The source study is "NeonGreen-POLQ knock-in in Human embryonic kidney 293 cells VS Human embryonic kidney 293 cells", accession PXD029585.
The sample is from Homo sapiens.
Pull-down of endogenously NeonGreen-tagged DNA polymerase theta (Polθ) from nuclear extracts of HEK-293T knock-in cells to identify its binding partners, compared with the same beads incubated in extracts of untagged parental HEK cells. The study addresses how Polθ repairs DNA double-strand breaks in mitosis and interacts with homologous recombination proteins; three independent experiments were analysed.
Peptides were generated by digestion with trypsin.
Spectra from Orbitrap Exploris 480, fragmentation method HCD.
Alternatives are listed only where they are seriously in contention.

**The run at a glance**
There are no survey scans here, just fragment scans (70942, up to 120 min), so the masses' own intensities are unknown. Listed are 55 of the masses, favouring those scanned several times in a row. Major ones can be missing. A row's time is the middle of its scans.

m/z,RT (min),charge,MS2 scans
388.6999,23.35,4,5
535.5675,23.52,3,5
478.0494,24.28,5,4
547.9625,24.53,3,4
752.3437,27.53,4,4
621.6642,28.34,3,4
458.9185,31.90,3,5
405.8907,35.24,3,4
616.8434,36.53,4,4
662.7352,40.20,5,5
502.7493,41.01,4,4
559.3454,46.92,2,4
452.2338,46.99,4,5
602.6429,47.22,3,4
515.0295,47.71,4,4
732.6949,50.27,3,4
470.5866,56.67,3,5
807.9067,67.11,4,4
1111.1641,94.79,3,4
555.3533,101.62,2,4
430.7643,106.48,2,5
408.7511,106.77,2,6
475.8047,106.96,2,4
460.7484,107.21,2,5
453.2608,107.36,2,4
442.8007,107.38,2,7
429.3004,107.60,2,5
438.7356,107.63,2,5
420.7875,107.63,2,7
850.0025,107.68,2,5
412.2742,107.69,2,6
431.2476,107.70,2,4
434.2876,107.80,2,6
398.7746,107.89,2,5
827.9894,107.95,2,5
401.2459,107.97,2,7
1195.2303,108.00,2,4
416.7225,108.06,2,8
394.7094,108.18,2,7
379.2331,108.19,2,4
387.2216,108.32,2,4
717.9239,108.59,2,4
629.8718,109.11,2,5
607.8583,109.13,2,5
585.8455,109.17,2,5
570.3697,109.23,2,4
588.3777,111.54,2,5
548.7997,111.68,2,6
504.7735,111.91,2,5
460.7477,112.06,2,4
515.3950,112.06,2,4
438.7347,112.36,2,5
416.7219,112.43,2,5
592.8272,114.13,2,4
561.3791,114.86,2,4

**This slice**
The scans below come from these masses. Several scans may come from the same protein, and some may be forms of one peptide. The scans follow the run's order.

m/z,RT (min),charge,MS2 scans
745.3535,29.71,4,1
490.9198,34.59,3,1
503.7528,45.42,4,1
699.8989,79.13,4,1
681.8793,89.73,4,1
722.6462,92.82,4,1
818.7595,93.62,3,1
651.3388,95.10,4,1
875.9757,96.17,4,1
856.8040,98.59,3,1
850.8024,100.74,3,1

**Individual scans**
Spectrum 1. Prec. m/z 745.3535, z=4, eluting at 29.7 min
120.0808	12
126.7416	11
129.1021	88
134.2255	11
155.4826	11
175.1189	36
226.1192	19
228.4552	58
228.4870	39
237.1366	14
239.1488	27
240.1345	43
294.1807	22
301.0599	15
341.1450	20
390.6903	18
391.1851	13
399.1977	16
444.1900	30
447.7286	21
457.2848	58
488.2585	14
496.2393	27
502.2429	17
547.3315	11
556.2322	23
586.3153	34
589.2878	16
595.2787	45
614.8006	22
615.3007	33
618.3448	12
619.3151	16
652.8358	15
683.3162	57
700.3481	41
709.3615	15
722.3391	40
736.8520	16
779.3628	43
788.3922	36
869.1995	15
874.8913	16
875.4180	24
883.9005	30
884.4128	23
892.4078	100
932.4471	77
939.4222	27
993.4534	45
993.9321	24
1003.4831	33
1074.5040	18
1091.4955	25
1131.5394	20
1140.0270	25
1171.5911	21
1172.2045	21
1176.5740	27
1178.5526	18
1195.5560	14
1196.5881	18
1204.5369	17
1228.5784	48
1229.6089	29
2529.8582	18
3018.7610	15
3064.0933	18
Likeliest peptide: QKPQM(ox)APPVSDPENSQGPAAGSSDEPGKR, 0.99
From: Cell division cycle-associated protein 2 (CDCA2, Q69YH5)
Matched peaks: 120.0808 b_2-H2O 2+; 175.1189 y_1; 226.1192 internal PQ; 239.1488 b_2-H2O; 240.1345 b_2-NH3; 294.1807 internal PPV; 341.1450 internal PEN; 390.6903 b_7-NH3 2+; 399.1977 b_7 2+; 444.1900 internal PQM(ox)A; 447.7286 b_8 2+; 457.2848 y_4; 488.2585 b_9-H2O 2+; 496.2393 internal PPVSD; 502.2429 y_10 2+; 556.2322 internal PENSQ; 589.2878 b_11-H2O 2+; 595.2787 y_18 3+; 614.8006 y_13 2+; 615.3007 y_13 2+ 13C; 683.3162 b_6-NH3; 700.3481 b_6; 722.3391 y_15 2+; 779.3628 y_16 2+; 788.3922 y_7; 875.4180 y_8; 883.9005 y_18-NH3 2+; 892.4078 y_18 2+; 932.4471 y_9; 993.4534 y_20 2+; 1003.4831 y_10; 1074.5040 y_11; 1091.4955 y_22 2+; 1131.5394 y_23-NH3 2+; 1140.0270 y_23 2+; 1171.5911 y_12; 1178.5526 b_11-NH3; 1195.5560 b_11; 1228.5784 y_13

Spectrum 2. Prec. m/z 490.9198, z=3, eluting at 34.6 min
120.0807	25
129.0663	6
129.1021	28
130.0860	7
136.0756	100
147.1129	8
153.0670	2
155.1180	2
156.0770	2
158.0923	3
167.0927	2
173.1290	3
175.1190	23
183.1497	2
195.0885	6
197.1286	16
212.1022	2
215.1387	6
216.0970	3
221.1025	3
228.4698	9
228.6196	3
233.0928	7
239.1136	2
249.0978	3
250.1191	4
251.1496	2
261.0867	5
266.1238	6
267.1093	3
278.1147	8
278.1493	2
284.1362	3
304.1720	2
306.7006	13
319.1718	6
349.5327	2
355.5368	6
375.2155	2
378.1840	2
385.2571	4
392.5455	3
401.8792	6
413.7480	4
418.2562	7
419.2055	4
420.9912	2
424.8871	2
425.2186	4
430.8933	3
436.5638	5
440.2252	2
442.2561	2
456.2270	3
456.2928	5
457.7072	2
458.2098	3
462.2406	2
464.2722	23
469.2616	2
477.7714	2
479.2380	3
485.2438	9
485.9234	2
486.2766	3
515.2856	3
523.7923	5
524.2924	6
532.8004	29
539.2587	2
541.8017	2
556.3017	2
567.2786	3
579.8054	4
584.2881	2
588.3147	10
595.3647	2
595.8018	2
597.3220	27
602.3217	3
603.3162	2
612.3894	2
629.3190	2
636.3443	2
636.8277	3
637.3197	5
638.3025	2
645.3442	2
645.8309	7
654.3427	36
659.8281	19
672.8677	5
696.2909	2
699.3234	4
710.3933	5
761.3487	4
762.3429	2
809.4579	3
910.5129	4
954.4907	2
Likeliest peptide: YNEHTVDRAPLR, 0.99
From: RNA demethylase ALKBH5 (ALKBH5, Q6P6C2)
Matched peaks: 136.0756 Y immonium; 158.0923 y_1-NH3; 175.1190 y_1; 221.1025 internal HT-H2O; 239.1136 internal HT; 249.0978 internal EH-H2O; 250.1191 a_2; 261.0867 b_2-NH3; 267.1093 internal EH; 278.1147 b_2; 306.7006 y_5 2+; 355.5368 y_9 3+; 385.2571 y_3; 413.7480 y_7 2+; 436.5638 y_11 3+; 440.2252 internal DRAP; 456.2928 y_4; 464.2722 y_8 2+; 485.2438 prec-NH3 3+; 523.7923 y_9-H2O 2+; 524.2924 y_9-NH3 2+; 532.8004 y_9 2+; 588.3147 y_10-H2O 2+; 595.3647 y_5-NH3; 597.3220 y_10 2+; 612.3894 y_5; 645.3442 y_11-H2O 2+; 645.8309 y_11-NH3 2+; 654.3427 y_11 2+; 710.3933 y_6-NH3; 809.4579 y_7-NH3; 910.5129 y_8-NH3

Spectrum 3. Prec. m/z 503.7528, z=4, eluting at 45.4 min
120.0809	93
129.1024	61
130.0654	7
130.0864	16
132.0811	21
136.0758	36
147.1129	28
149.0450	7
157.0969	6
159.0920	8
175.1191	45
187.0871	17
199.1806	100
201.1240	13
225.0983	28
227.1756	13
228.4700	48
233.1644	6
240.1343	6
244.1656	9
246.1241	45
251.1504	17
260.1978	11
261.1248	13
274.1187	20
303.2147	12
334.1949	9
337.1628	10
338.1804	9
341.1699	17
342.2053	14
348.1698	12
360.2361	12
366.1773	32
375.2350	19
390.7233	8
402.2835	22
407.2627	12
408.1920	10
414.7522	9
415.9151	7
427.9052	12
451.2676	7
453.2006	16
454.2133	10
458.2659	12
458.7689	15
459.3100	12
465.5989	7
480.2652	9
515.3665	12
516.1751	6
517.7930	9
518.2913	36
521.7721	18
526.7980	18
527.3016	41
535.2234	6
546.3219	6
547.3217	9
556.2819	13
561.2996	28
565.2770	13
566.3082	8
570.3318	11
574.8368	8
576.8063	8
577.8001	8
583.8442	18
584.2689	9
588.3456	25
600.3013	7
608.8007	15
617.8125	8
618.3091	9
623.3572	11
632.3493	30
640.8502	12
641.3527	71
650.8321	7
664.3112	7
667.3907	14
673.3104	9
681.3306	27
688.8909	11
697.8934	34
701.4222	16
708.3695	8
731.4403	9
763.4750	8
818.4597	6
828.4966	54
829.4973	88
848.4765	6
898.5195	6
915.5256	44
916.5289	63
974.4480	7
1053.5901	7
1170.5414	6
Likeliest peptide: KNPDKFHGYEEPYFLK, 0.90
From: Zinc finger protein 26 (ZNF26, P17031)
Matched peaks: 120.0809 F immonium; 129.1024 y_1-H2O; 130.0864 y_1-NH3; 136.0758 Y immonium; 147.1129 y_1; 260.1978 y_2; 334.1949 y_5 2+; 407.2627 y_3; 570.3318 y_4; 608.8007 b_10 2+; 664.3112 b_11-H2O 2+; 667.3907 y_5; 673.3104 b_11 2+
Looks chimeric with: AQHPDYSFGELSR, 3+, precursor 502.90. Ions: 175.1191 y_1; 337.1628 b_3; 375.2350 y_3; 561.2996 y_5; 708.3695 y_6; 1170.5414 y_10

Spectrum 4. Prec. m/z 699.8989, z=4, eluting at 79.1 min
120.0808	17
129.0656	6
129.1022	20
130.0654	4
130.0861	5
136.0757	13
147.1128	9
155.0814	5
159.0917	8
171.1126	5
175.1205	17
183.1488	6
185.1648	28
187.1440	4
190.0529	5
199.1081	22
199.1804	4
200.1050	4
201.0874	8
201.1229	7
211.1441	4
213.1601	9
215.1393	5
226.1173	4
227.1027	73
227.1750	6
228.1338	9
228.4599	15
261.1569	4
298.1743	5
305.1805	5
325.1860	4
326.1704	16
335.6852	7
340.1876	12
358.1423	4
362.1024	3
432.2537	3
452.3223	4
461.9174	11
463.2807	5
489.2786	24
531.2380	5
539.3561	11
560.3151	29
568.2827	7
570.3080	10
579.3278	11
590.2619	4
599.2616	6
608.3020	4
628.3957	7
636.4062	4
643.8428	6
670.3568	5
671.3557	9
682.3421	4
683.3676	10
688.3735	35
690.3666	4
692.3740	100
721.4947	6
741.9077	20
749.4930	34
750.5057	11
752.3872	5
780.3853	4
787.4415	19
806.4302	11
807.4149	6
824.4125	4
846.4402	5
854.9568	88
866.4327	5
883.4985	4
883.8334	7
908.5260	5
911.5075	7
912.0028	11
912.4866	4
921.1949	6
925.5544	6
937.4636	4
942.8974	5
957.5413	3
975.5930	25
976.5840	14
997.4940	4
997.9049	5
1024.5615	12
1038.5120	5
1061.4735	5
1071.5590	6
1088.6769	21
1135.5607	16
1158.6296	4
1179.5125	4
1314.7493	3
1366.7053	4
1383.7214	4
Likeliest peptide: KPLLSPIPELPEVPEMTPSIPSIRR, 0.99
From: Cell division cycle-associated protein 2 (CDCA2, Q69YH5)
Matched peaks: 175.1205 y_1; 298.1743 internal LSP; 326.1704 internal PEV; 340.1876 internal IPE; 358.1423 internal PEM; 452.3223 b_4; 461.9174 y_12 3+; 463.2807 y_8 2+; 539.3561 b_5; 570.3080 y_15 3+; 579.3278 y_10 2+; 628.3957 y_5; 636.4062 b_6; 643.8428 y_11 2+; 683.3676 y_18 3+; 692.3740 y_12 2+; 721.4947 a_7; 741.9077 y_13 2+; 749.4930 b_7; 806.4302 y_14 2+; 846.4402 y_15-NH3 2+; 854.9568 y_15 2+; 908.5260 y_8-NH3; 911.5075 y_16 2+; 912.0028 y_16 2+ 13C; 925.5544 y_8; 975.5930 b_9; 1024.5615 y_18 2+; 1088.6769 b_10; 1314.7493 b_12; 1366.7053 y_12-NH3; 1383.7214 y_12

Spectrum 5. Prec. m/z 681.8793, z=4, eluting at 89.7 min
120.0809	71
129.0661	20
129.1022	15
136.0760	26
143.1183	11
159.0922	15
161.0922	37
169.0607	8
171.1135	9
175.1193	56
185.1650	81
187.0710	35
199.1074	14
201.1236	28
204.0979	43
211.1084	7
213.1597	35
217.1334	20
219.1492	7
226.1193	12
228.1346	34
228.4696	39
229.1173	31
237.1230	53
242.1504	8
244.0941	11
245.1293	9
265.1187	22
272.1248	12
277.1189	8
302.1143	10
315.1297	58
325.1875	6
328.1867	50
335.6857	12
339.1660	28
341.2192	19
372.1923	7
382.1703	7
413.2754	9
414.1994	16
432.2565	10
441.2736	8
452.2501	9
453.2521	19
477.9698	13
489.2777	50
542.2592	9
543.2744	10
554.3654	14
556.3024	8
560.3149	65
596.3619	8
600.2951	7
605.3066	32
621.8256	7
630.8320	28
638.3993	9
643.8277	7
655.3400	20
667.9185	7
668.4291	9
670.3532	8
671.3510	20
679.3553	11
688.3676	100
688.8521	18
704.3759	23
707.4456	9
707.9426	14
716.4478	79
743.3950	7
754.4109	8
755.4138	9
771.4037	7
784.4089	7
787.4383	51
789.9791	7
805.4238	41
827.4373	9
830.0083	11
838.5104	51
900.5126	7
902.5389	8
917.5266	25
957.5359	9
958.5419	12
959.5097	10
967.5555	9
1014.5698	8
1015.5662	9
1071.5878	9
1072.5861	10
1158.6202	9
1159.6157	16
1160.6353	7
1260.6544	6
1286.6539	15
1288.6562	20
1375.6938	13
Likeliest peptide: TYLDWLEQPFPGAVPSLRPLLRR, 0.90
From: Membrane-bound acylglycerophosphatidylinositol O-acyltransferase MBOAT7 (MBOAT7, Q96N66)
Matched peaks: 120.0809 F immonium; 136.0760 Y immonium; 159.0922 W immonium; 175.1193 y_1; 226.1193 internal PGA; 228.1346 internal GAV; 237.1230 a_2; 265.1187 b_2; 325.1875 internal PGAV; 477.9698 y_13 3+; 554.3654 y_9 2+; 667.9185 y_12 2+; 707.4456 y_13-H2O 2+; 707.9426 y_13-NH3 2+; 716.4478 y_13 2+; 789.9791 y_14 2+; 838.5104 y_15 2+; 902.5389 y_16 2+; 958.5419 y_17-NH3 2+

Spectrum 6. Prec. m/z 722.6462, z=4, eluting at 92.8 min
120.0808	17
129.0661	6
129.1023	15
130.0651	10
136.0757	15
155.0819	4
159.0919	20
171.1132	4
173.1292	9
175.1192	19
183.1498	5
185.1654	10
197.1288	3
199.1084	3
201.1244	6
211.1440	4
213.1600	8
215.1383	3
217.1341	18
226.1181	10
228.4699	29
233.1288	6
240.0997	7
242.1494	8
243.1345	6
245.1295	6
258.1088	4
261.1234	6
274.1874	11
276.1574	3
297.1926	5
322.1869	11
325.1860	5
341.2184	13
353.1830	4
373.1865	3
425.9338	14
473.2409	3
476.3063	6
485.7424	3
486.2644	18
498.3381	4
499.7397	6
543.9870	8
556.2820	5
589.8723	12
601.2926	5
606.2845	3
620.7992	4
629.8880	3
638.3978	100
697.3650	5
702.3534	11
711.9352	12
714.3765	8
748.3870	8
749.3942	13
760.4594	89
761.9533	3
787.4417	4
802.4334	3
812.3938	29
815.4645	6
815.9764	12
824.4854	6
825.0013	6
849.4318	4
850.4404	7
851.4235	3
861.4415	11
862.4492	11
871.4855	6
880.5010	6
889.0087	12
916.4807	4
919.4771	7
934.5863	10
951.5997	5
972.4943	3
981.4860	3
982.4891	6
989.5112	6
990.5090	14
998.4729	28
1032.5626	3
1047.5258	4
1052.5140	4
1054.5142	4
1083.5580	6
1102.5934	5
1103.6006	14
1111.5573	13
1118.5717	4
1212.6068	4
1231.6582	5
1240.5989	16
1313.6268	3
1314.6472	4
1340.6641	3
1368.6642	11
Likeliest peptide: YRTYLDWLEQPFPGAVPSLRPLLR, 0.99
From: Membrane-bound acylglycerophosphatidylinositol O-acyltransferase MBOAT7 (MBOAT7, Q96N66)
Matched peaks: 120.0808 F immonium; 129.0661 internal GA; 136.0757 Y immonium; 155.0819 internal PG; 159.0919 W immonium; 171.1132 internal AV; 173.1292 internal SL-CO; 175.1192 y_1; 183.1498 internal PL-CO; 197.1288 internal VP; 201.1244 internal SL; 211.1440 internal PL; 215.1383 internal LE-CO; 217.1341 internal PF-CO; 226.1181 internal QP; 240.0997 internal EQ-H2O; 243.1345 internal LE; 245.1295 internal PF; 258.1088 internal EQ; 325.1860 internal PGAV; 373.1865 internal QPF; 425.9338 y_12 3+; 476.3063 y_8 2+; 498.3381 y_4; 499.7397 b_7 2+; 556.2820 b_8 2+; 589.8723 y_11 2+; 620.7992 b_9 2+; 629.8880 y_12-NH3 2+; 638.3978 y_12 2+; 697.3650 b_5; 711.9352 y_13 2+; 760.4594 y_14 2+; 812.3938 b_6; 815.9764 y_15-NH3 2+; 824.4854 y_15 2+; 880.5010 y_16-NH3 2+; 889.0087 y_16 2+; 934.5863 y_8-NH3; 998.4729 b_7; 1052.5140 b_18-NH3 2+; 1083.5580 a_8; 1111.5573 b_8; 1212.6068 a_9; 1240.5989 b_9; 1340.6641 a_10; 1368.6642 b_10

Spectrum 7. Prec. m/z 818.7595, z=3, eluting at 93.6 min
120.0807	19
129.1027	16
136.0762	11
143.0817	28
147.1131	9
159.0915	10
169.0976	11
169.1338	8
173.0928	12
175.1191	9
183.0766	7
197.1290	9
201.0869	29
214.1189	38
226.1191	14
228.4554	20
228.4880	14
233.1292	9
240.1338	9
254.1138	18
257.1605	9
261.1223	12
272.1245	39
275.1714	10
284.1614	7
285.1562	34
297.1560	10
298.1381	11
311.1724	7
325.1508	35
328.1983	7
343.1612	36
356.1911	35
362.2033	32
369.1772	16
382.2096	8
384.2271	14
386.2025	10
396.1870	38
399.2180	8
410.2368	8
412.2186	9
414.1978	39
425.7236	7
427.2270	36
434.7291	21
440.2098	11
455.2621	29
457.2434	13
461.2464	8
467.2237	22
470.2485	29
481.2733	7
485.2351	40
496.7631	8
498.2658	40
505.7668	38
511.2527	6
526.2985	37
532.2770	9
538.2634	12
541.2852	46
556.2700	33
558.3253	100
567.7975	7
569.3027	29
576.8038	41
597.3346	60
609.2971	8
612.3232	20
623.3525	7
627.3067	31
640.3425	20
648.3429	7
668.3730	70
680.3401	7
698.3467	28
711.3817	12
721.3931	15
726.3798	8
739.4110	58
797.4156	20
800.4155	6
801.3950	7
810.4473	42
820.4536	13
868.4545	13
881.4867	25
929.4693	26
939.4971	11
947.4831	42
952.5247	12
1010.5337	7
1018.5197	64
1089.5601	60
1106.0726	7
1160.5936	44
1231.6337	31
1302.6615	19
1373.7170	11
Likeliest peptide: EAAAAAAAAVAAAAAAAAAAEPYPVSGAK, 0.99
From: RNA demethylase ALKBH5 (ALKBH5, Q6P6C2)
Matched peaks: 129.1027 y_1-H2O; 136.0762 Y immonium; 143.0817 internal AA; 147.1131 y_1; 169.1338 internal PV-CO; 173.0928 a_2; 183.0766 b_2-H2O; 197.1290 internal PV; 201.0869 b_2; 214.1189 internal AAA; 233.1292 internal PY-CO; 254.1138 b_3-H2O; 257.1605 y_3-H2O; 261.1223 internal PY; 272.1245 b_3; 275.1714 y_3; 284.1614 internal PVS; 285.1562 internal AAAA; 298.1381 internal AEP; 325.1508 b_4-H2O; 343.1612 b_4; 362.2033 y_4; 369.1772 internal AAEP; 386.2025 a_5; 396.1870 b_5-H2O; 412.2186 internal PVSGA; 414.1978 b_5; 457.2434 a_6; 467.2237 b_6-H2O; 485.2351 b_6; 538.2634 b_7-H2O; 556.2700 b_7; 558.3253 y_6; 609.2971 b_8-H2O; 627.3067 b_8; 680.3401 b_9-H2O; 698.3467 b_9; 721.3931 y_7; 797.4156 b_10; 868.4545 b_11; 929.4693 y_9-H2O; 939.4971 b_12; 947.4831 y_9; 1010.5337 b_13; 1018.5197 y_10; 1089.5601 y_11; 1160.5936 y_12; 1231.6337 y_13; 1302.6615 y_14; 1373.7170 y_15

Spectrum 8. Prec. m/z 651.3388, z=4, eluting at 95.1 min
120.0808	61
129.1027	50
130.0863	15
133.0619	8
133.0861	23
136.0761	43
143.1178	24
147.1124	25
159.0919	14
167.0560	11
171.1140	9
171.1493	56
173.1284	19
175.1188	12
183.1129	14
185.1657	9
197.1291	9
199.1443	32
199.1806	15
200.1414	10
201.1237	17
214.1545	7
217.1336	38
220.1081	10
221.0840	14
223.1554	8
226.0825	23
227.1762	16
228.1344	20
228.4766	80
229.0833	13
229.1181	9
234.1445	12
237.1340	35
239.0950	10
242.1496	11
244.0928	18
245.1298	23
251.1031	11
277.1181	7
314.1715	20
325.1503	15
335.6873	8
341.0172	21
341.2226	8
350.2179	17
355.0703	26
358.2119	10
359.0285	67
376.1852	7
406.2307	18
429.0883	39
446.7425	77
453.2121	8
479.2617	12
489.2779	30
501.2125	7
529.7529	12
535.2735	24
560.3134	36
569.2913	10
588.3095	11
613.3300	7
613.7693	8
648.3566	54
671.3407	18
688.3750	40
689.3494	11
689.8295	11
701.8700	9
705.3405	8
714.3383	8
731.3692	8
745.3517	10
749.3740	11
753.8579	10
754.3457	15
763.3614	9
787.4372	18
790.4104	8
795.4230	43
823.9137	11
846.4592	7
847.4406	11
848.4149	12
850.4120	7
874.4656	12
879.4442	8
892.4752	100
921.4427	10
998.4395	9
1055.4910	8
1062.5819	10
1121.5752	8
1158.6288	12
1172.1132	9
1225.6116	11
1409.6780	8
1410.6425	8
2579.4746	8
Likeliest peptide: VVDYTTAKEFADSLGIPFLETSAK, 0.90
From: Ras-related protein Rab-1A (RAB1A, P62820)
Matched peaks: 120.0808 F immonium; 129.1027 y_1-H2O; 130.0863 y_1-NH3; 136.0761 Y immonium; 147.1124 y_1; 171.1493 a_2; 199.1443 b_2; 200.1414 y_2-H2O; 201.1237 y_2-NH3; 314.1715 b_3; 358.2119 internal IPF; 406.2307 y_4; 446.7425 y_8 2+; 535.2735 y_5; 648.3566 y_6; 714.3383 b_13 2+; 795.4230 y_7; 874.4656 y_8-H2O; 892.4752 y_8; 1062.5819 y_10; 1225.6116 b_11; 1410.6425 b_13-NH3

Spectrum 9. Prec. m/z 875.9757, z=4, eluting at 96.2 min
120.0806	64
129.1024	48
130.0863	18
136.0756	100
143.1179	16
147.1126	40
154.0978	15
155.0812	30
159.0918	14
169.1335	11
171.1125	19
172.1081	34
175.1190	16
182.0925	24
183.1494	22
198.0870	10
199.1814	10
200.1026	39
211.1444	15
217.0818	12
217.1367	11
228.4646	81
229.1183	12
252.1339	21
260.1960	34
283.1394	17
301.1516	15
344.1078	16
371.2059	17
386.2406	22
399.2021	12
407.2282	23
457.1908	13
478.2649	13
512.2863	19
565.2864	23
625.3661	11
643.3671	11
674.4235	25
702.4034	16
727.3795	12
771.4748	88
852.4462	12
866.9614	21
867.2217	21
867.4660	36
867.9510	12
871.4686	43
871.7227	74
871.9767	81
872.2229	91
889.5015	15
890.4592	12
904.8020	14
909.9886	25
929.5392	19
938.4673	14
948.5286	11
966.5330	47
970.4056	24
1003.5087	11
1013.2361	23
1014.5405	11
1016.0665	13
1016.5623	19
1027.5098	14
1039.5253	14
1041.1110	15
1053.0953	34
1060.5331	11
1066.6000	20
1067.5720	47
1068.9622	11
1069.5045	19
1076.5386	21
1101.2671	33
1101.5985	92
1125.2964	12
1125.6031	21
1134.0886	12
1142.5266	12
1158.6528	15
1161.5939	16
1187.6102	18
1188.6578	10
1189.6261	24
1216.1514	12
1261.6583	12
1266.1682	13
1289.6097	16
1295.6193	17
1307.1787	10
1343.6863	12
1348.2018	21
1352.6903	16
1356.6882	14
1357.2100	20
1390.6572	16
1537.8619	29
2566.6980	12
Likeliest peptide: QATYTTTRLGIYTVLFERLTGADGTPPGFLLK, 0.90
From: Mitochondrial 2-oxoglutarate/malate carrier protein (SLC25A11, Q02978)
Matched peaks: 120.0806 F immonium; 129.1024 y_1-H2O; 130.0863 y_1-NH3; 136.0756 Y immonium; 143.1179 internal LG-CO; 147.1126 y_1; 155.0812 internal PG; 171.1125 internal LG; 172.1081 a_2; 182.0925 b_2-H2O; 200.1026 b_2; 252.1339 internal PPG; 260.1960 y_2; 283.1394 b_3-H2O; 301.1516 b_3; 386.2406 y_7 2+; 399.2021 internal PPGF; 512.2863 internal PPGFL; 625.3661 internal PPGFLL; 674.4235 y_6; 771.4748 y_7; 871.4686 prec-H2O 4+; 871.7227 prec-NH3 4+; 871.9767 prec-NH3 4+ 13C; 872.2229 prec-NH3 4+ 13C2; 909.9886 y_17 2+; 929.5392 y_9; 966.5330 y_18 2+; 1013.2361 y_28 3+; 1016.0665 y_19 2+; 1016.5623 y_19 2+ 13C; 1066.6000 y_20 2+; 1067.5720 y_29 3+; 1076.5386 b_10-NH3; 1101.2671 y_30 3+; 1101.5985 y_30 3+ 13C; 1189.6261 b_11-NH3; 1352.6903 b_12-NH3; 1356.6882 b_25-H2O 2+

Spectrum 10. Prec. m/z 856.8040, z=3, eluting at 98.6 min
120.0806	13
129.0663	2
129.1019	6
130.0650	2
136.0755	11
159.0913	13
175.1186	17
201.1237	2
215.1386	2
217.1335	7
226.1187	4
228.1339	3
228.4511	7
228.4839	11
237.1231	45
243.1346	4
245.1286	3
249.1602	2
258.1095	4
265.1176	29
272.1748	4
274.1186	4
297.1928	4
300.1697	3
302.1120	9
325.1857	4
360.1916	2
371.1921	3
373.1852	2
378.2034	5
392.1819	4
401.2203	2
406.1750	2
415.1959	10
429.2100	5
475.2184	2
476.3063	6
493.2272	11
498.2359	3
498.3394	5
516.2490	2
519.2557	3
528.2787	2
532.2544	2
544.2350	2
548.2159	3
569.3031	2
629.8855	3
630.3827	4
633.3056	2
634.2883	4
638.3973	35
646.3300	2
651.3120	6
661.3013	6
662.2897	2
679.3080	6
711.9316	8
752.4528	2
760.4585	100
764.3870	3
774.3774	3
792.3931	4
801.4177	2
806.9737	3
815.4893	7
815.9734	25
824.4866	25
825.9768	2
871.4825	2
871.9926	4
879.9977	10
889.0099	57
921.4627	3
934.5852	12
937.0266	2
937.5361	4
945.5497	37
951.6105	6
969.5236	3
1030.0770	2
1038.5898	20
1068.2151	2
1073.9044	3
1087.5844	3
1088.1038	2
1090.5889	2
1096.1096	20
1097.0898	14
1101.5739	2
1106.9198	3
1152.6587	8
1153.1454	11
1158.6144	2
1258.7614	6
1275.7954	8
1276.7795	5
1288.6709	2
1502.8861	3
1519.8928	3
Against scan 5, the neutral mass is about 156.10 Da lighter. Recurring here: that scan's b_2 and y_1. Moved by the same mass, divided by the ion's charge: that scan's y_9 2+ to 476.3063 (y_8 2+ here), y_13 2+ to 638.3973 (y_12 2+ here), y_14 2+ to 711.9316 (y_13 2+ here), y_15 2+ to 760.4585 (y_14 2+ here), y_16 2+ to 824.4866 (y_15 2+ here).
Likeliest peptide: TYLDWLEQPFPGAVPSLRPLLR, 0.99
From: Membrane-bound acylglycerophosphatidylinositol O-acyltransferase MBOAT7 (MBOAT7, Q96N66)
Matched peaks: 120.0806 F immonium; 129.0663 internal GA; 136.0755 Y immonium; 159.0913 W immonium; 175.1186 y_1; 201.1237 internal SL; 215.1386 internal LE-CO; 217.1335 internal PF-CO; 226.1187 internal QP; 228.1339 internal GAV; 237.1231 a_2; 243.1346 internal LE; 245.1286 internal PF; 258.1095 internal EQ; 265.1176 b_2; 272.1748 internal WL-CO; 274.1186 internal DW-CO; 300.1697 internal WL; 302.1120 internal DW; 325.1857 internal PGAV; 360.1916 b_3-H2O; 371.1921 internal LEQ; 373.1852 internal QPF; 378.2034 b_3; 392.1819 internal YLD; 415.1959 internal LDW; 429.2100 internal WLE; 475.2184 b_4-H2O; 476.3063 y_8 2+; 493.2272 b_4; 498.3394 y_4; 528.2787 internal LDWL; 629.8855 y_12-NH3 2+; 630.3827 y_12-NH3 2+ 13C; 638.3973 y_12 2+; 651.3120 a_5; 661.3013 b_5-H2O; 679.3080 b_5; 711.9316 y_13 2+; 760.4585 y_14 2+; 774.3774 b_6-H2O; 792.3931 b_6; 815.4893 y_15-H2O 2+; 815.9734 y_15-NH3 2+; 824.4866 y_15 2+; 879.9977 y_16-H2O 2+; 889.0099 y_16 2+; 934.5852 y_8-NH3; 945.5497 y_17 2+; 951.6105 y_8; 1030.0770 y_18-NH3 2+; 1038.5898 y_18 2+; 1087.5844 y_19-NH3 2+; 1096.1096 y_19 2+; 1258.7614 y_12-NH3; 1275.7954 y_12; 1502.8861 y_14-NH3

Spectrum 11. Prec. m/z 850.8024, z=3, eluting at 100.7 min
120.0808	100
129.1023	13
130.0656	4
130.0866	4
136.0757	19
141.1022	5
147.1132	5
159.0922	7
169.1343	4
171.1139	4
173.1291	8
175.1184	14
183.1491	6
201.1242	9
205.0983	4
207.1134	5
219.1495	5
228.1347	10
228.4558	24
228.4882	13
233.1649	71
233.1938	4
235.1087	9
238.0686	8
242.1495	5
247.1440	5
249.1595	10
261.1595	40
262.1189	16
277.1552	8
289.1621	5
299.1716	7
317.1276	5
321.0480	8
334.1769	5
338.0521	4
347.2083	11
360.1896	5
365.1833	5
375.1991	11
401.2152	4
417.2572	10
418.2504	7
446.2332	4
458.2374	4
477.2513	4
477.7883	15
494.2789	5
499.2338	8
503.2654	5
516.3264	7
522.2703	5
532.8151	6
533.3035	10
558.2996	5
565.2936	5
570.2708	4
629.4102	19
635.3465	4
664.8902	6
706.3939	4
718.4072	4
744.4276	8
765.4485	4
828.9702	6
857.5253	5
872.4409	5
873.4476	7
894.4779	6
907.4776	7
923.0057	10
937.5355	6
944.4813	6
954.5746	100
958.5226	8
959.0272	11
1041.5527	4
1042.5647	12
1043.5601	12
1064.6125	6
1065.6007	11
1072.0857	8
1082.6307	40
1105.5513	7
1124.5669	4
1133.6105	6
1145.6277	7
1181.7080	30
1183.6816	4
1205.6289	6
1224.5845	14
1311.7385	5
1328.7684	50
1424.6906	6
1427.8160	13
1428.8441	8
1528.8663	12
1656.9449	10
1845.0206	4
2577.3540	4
Likeliest peptide: FLFGGLAGMGATVFVQPLDLVKNR, 0.99
From: Mitochondrial 2-oxoglutarate/malate carrier protein (SLC25A11, Q02978)
Matched peaks: 120.0808 F immonium; 171.1139 internal GL; 173.1291 internal TV-CO; 175.1184 y_1; 201.1242 internal TV; 205.0983 internal FG; 219.1495 internal VF-CO; 228.1347 internal VQ; 233.1649 a_2; 242.1495 internal GLA; 247.1440 internal VF; 261.1595 b_2; 262.1189 internal FGG; 289.1621 y_2; 299.1716 internal GGLA; 317.1276 internal AGMG; 417.2572 y_3; 477.7883 y_8 2+; 494.2789 a_5; 516.3264 y_4; 522.2703 b_5; 532.8151 y_9-H2O 2+; 533.3035 y_9-NH3 2+; 629.4102 y_5; 635.3465 b_6; 664.8902 y_11 2+; 706.3939 b_7; 744.4276 y_6; 828.9702 y_15 2+; 857.5253 y_7; 894.4779 y_16 2+; 923.0057 y_17 2+; 937.5355 y_8-NH3; 954.5746 y_8; 958.5226 y_18 2+; 959.0272 y_18 2+ 13C; 1043.5601 y_20 2+; 1064.6125 y_9-H2O; 1065.6007 y_9-NH3; 1072.0857 y_21 2+; 1082.6307 y_9; 1105.5513 b_12-H2O; 1145.6277 y_22 2+; 1181.7080 y_10; 1311.7385 y_11-NH3; 1328.7684 y_11; 1427.8160 y_12; 1528.8663 y_13; 1656.9449 y_15; 1845.0206 y_17

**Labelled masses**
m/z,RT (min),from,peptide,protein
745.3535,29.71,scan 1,QKPQM(ox)APPVSDPENSQGPAAGSSDEPGKR,CDCA2
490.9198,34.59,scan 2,YNEHTVDRAPLR,ALKBH5
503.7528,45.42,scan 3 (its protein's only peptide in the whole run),KNPDKFHGYEEPYFLK,ZNF26 (rests on one peptide)
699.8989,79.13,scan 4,KPLLSPIPELPEVPEMTPSIPSIRR,CDCA2
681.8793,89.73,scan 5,TYLDWLEQPFPGAVPSLRPLLRR,MBOAT7
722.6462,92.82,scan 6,YRTYLDWLEQPFPGAVPSLRPLLR,MBOAT7
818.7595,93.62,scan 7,EAAAAAAAAVAAAAAAAAAAEPYPVSGAK,ALKBH5
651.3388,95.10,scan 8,VVDYTTAKEFADSLGIPFLETSAK,RAB1A
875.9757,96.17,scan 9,QATYTTTRLGIYTVLFERLTGADGTPPGFLLK,SLC25A11
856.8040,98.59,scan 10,TYLDWLEQPFPGAVPSLRPLLR,MBOAT7
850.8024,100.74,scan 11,FLFGGLAGMGATVFVQPLDLVKNR,SLC25A11

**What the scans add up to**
- Scans 1 and 4: 2 peptides of Cell division cycle-associated protein 2 (CDCA2, Q69YH5). These scans cover residues 587-611 and 946-974 of its 1023 residues.
- Scans 2 and 7: 2 peptides of RNA demethylase ALKBH5 (ALKBH5, Q6P6C2). These scans cover residues 29-57 and 119-130 of its 394 residues.
- Scans 5, 6 and 10: 3 peptides of Membrane-bound acylglycerophosphatidylinositol O-acyltransferase MBOAT7 (MBOAT7, Q96N66). These scans cover residues 170-194 of its 472 residues.
- Scans 9 and 11: 2 peptides of Mitochondrial 2-oxoglutarate/malate carrier protein (SLC25A11, Q02978). These scans cover residues 25-48 and 91-122 of its 314 residues.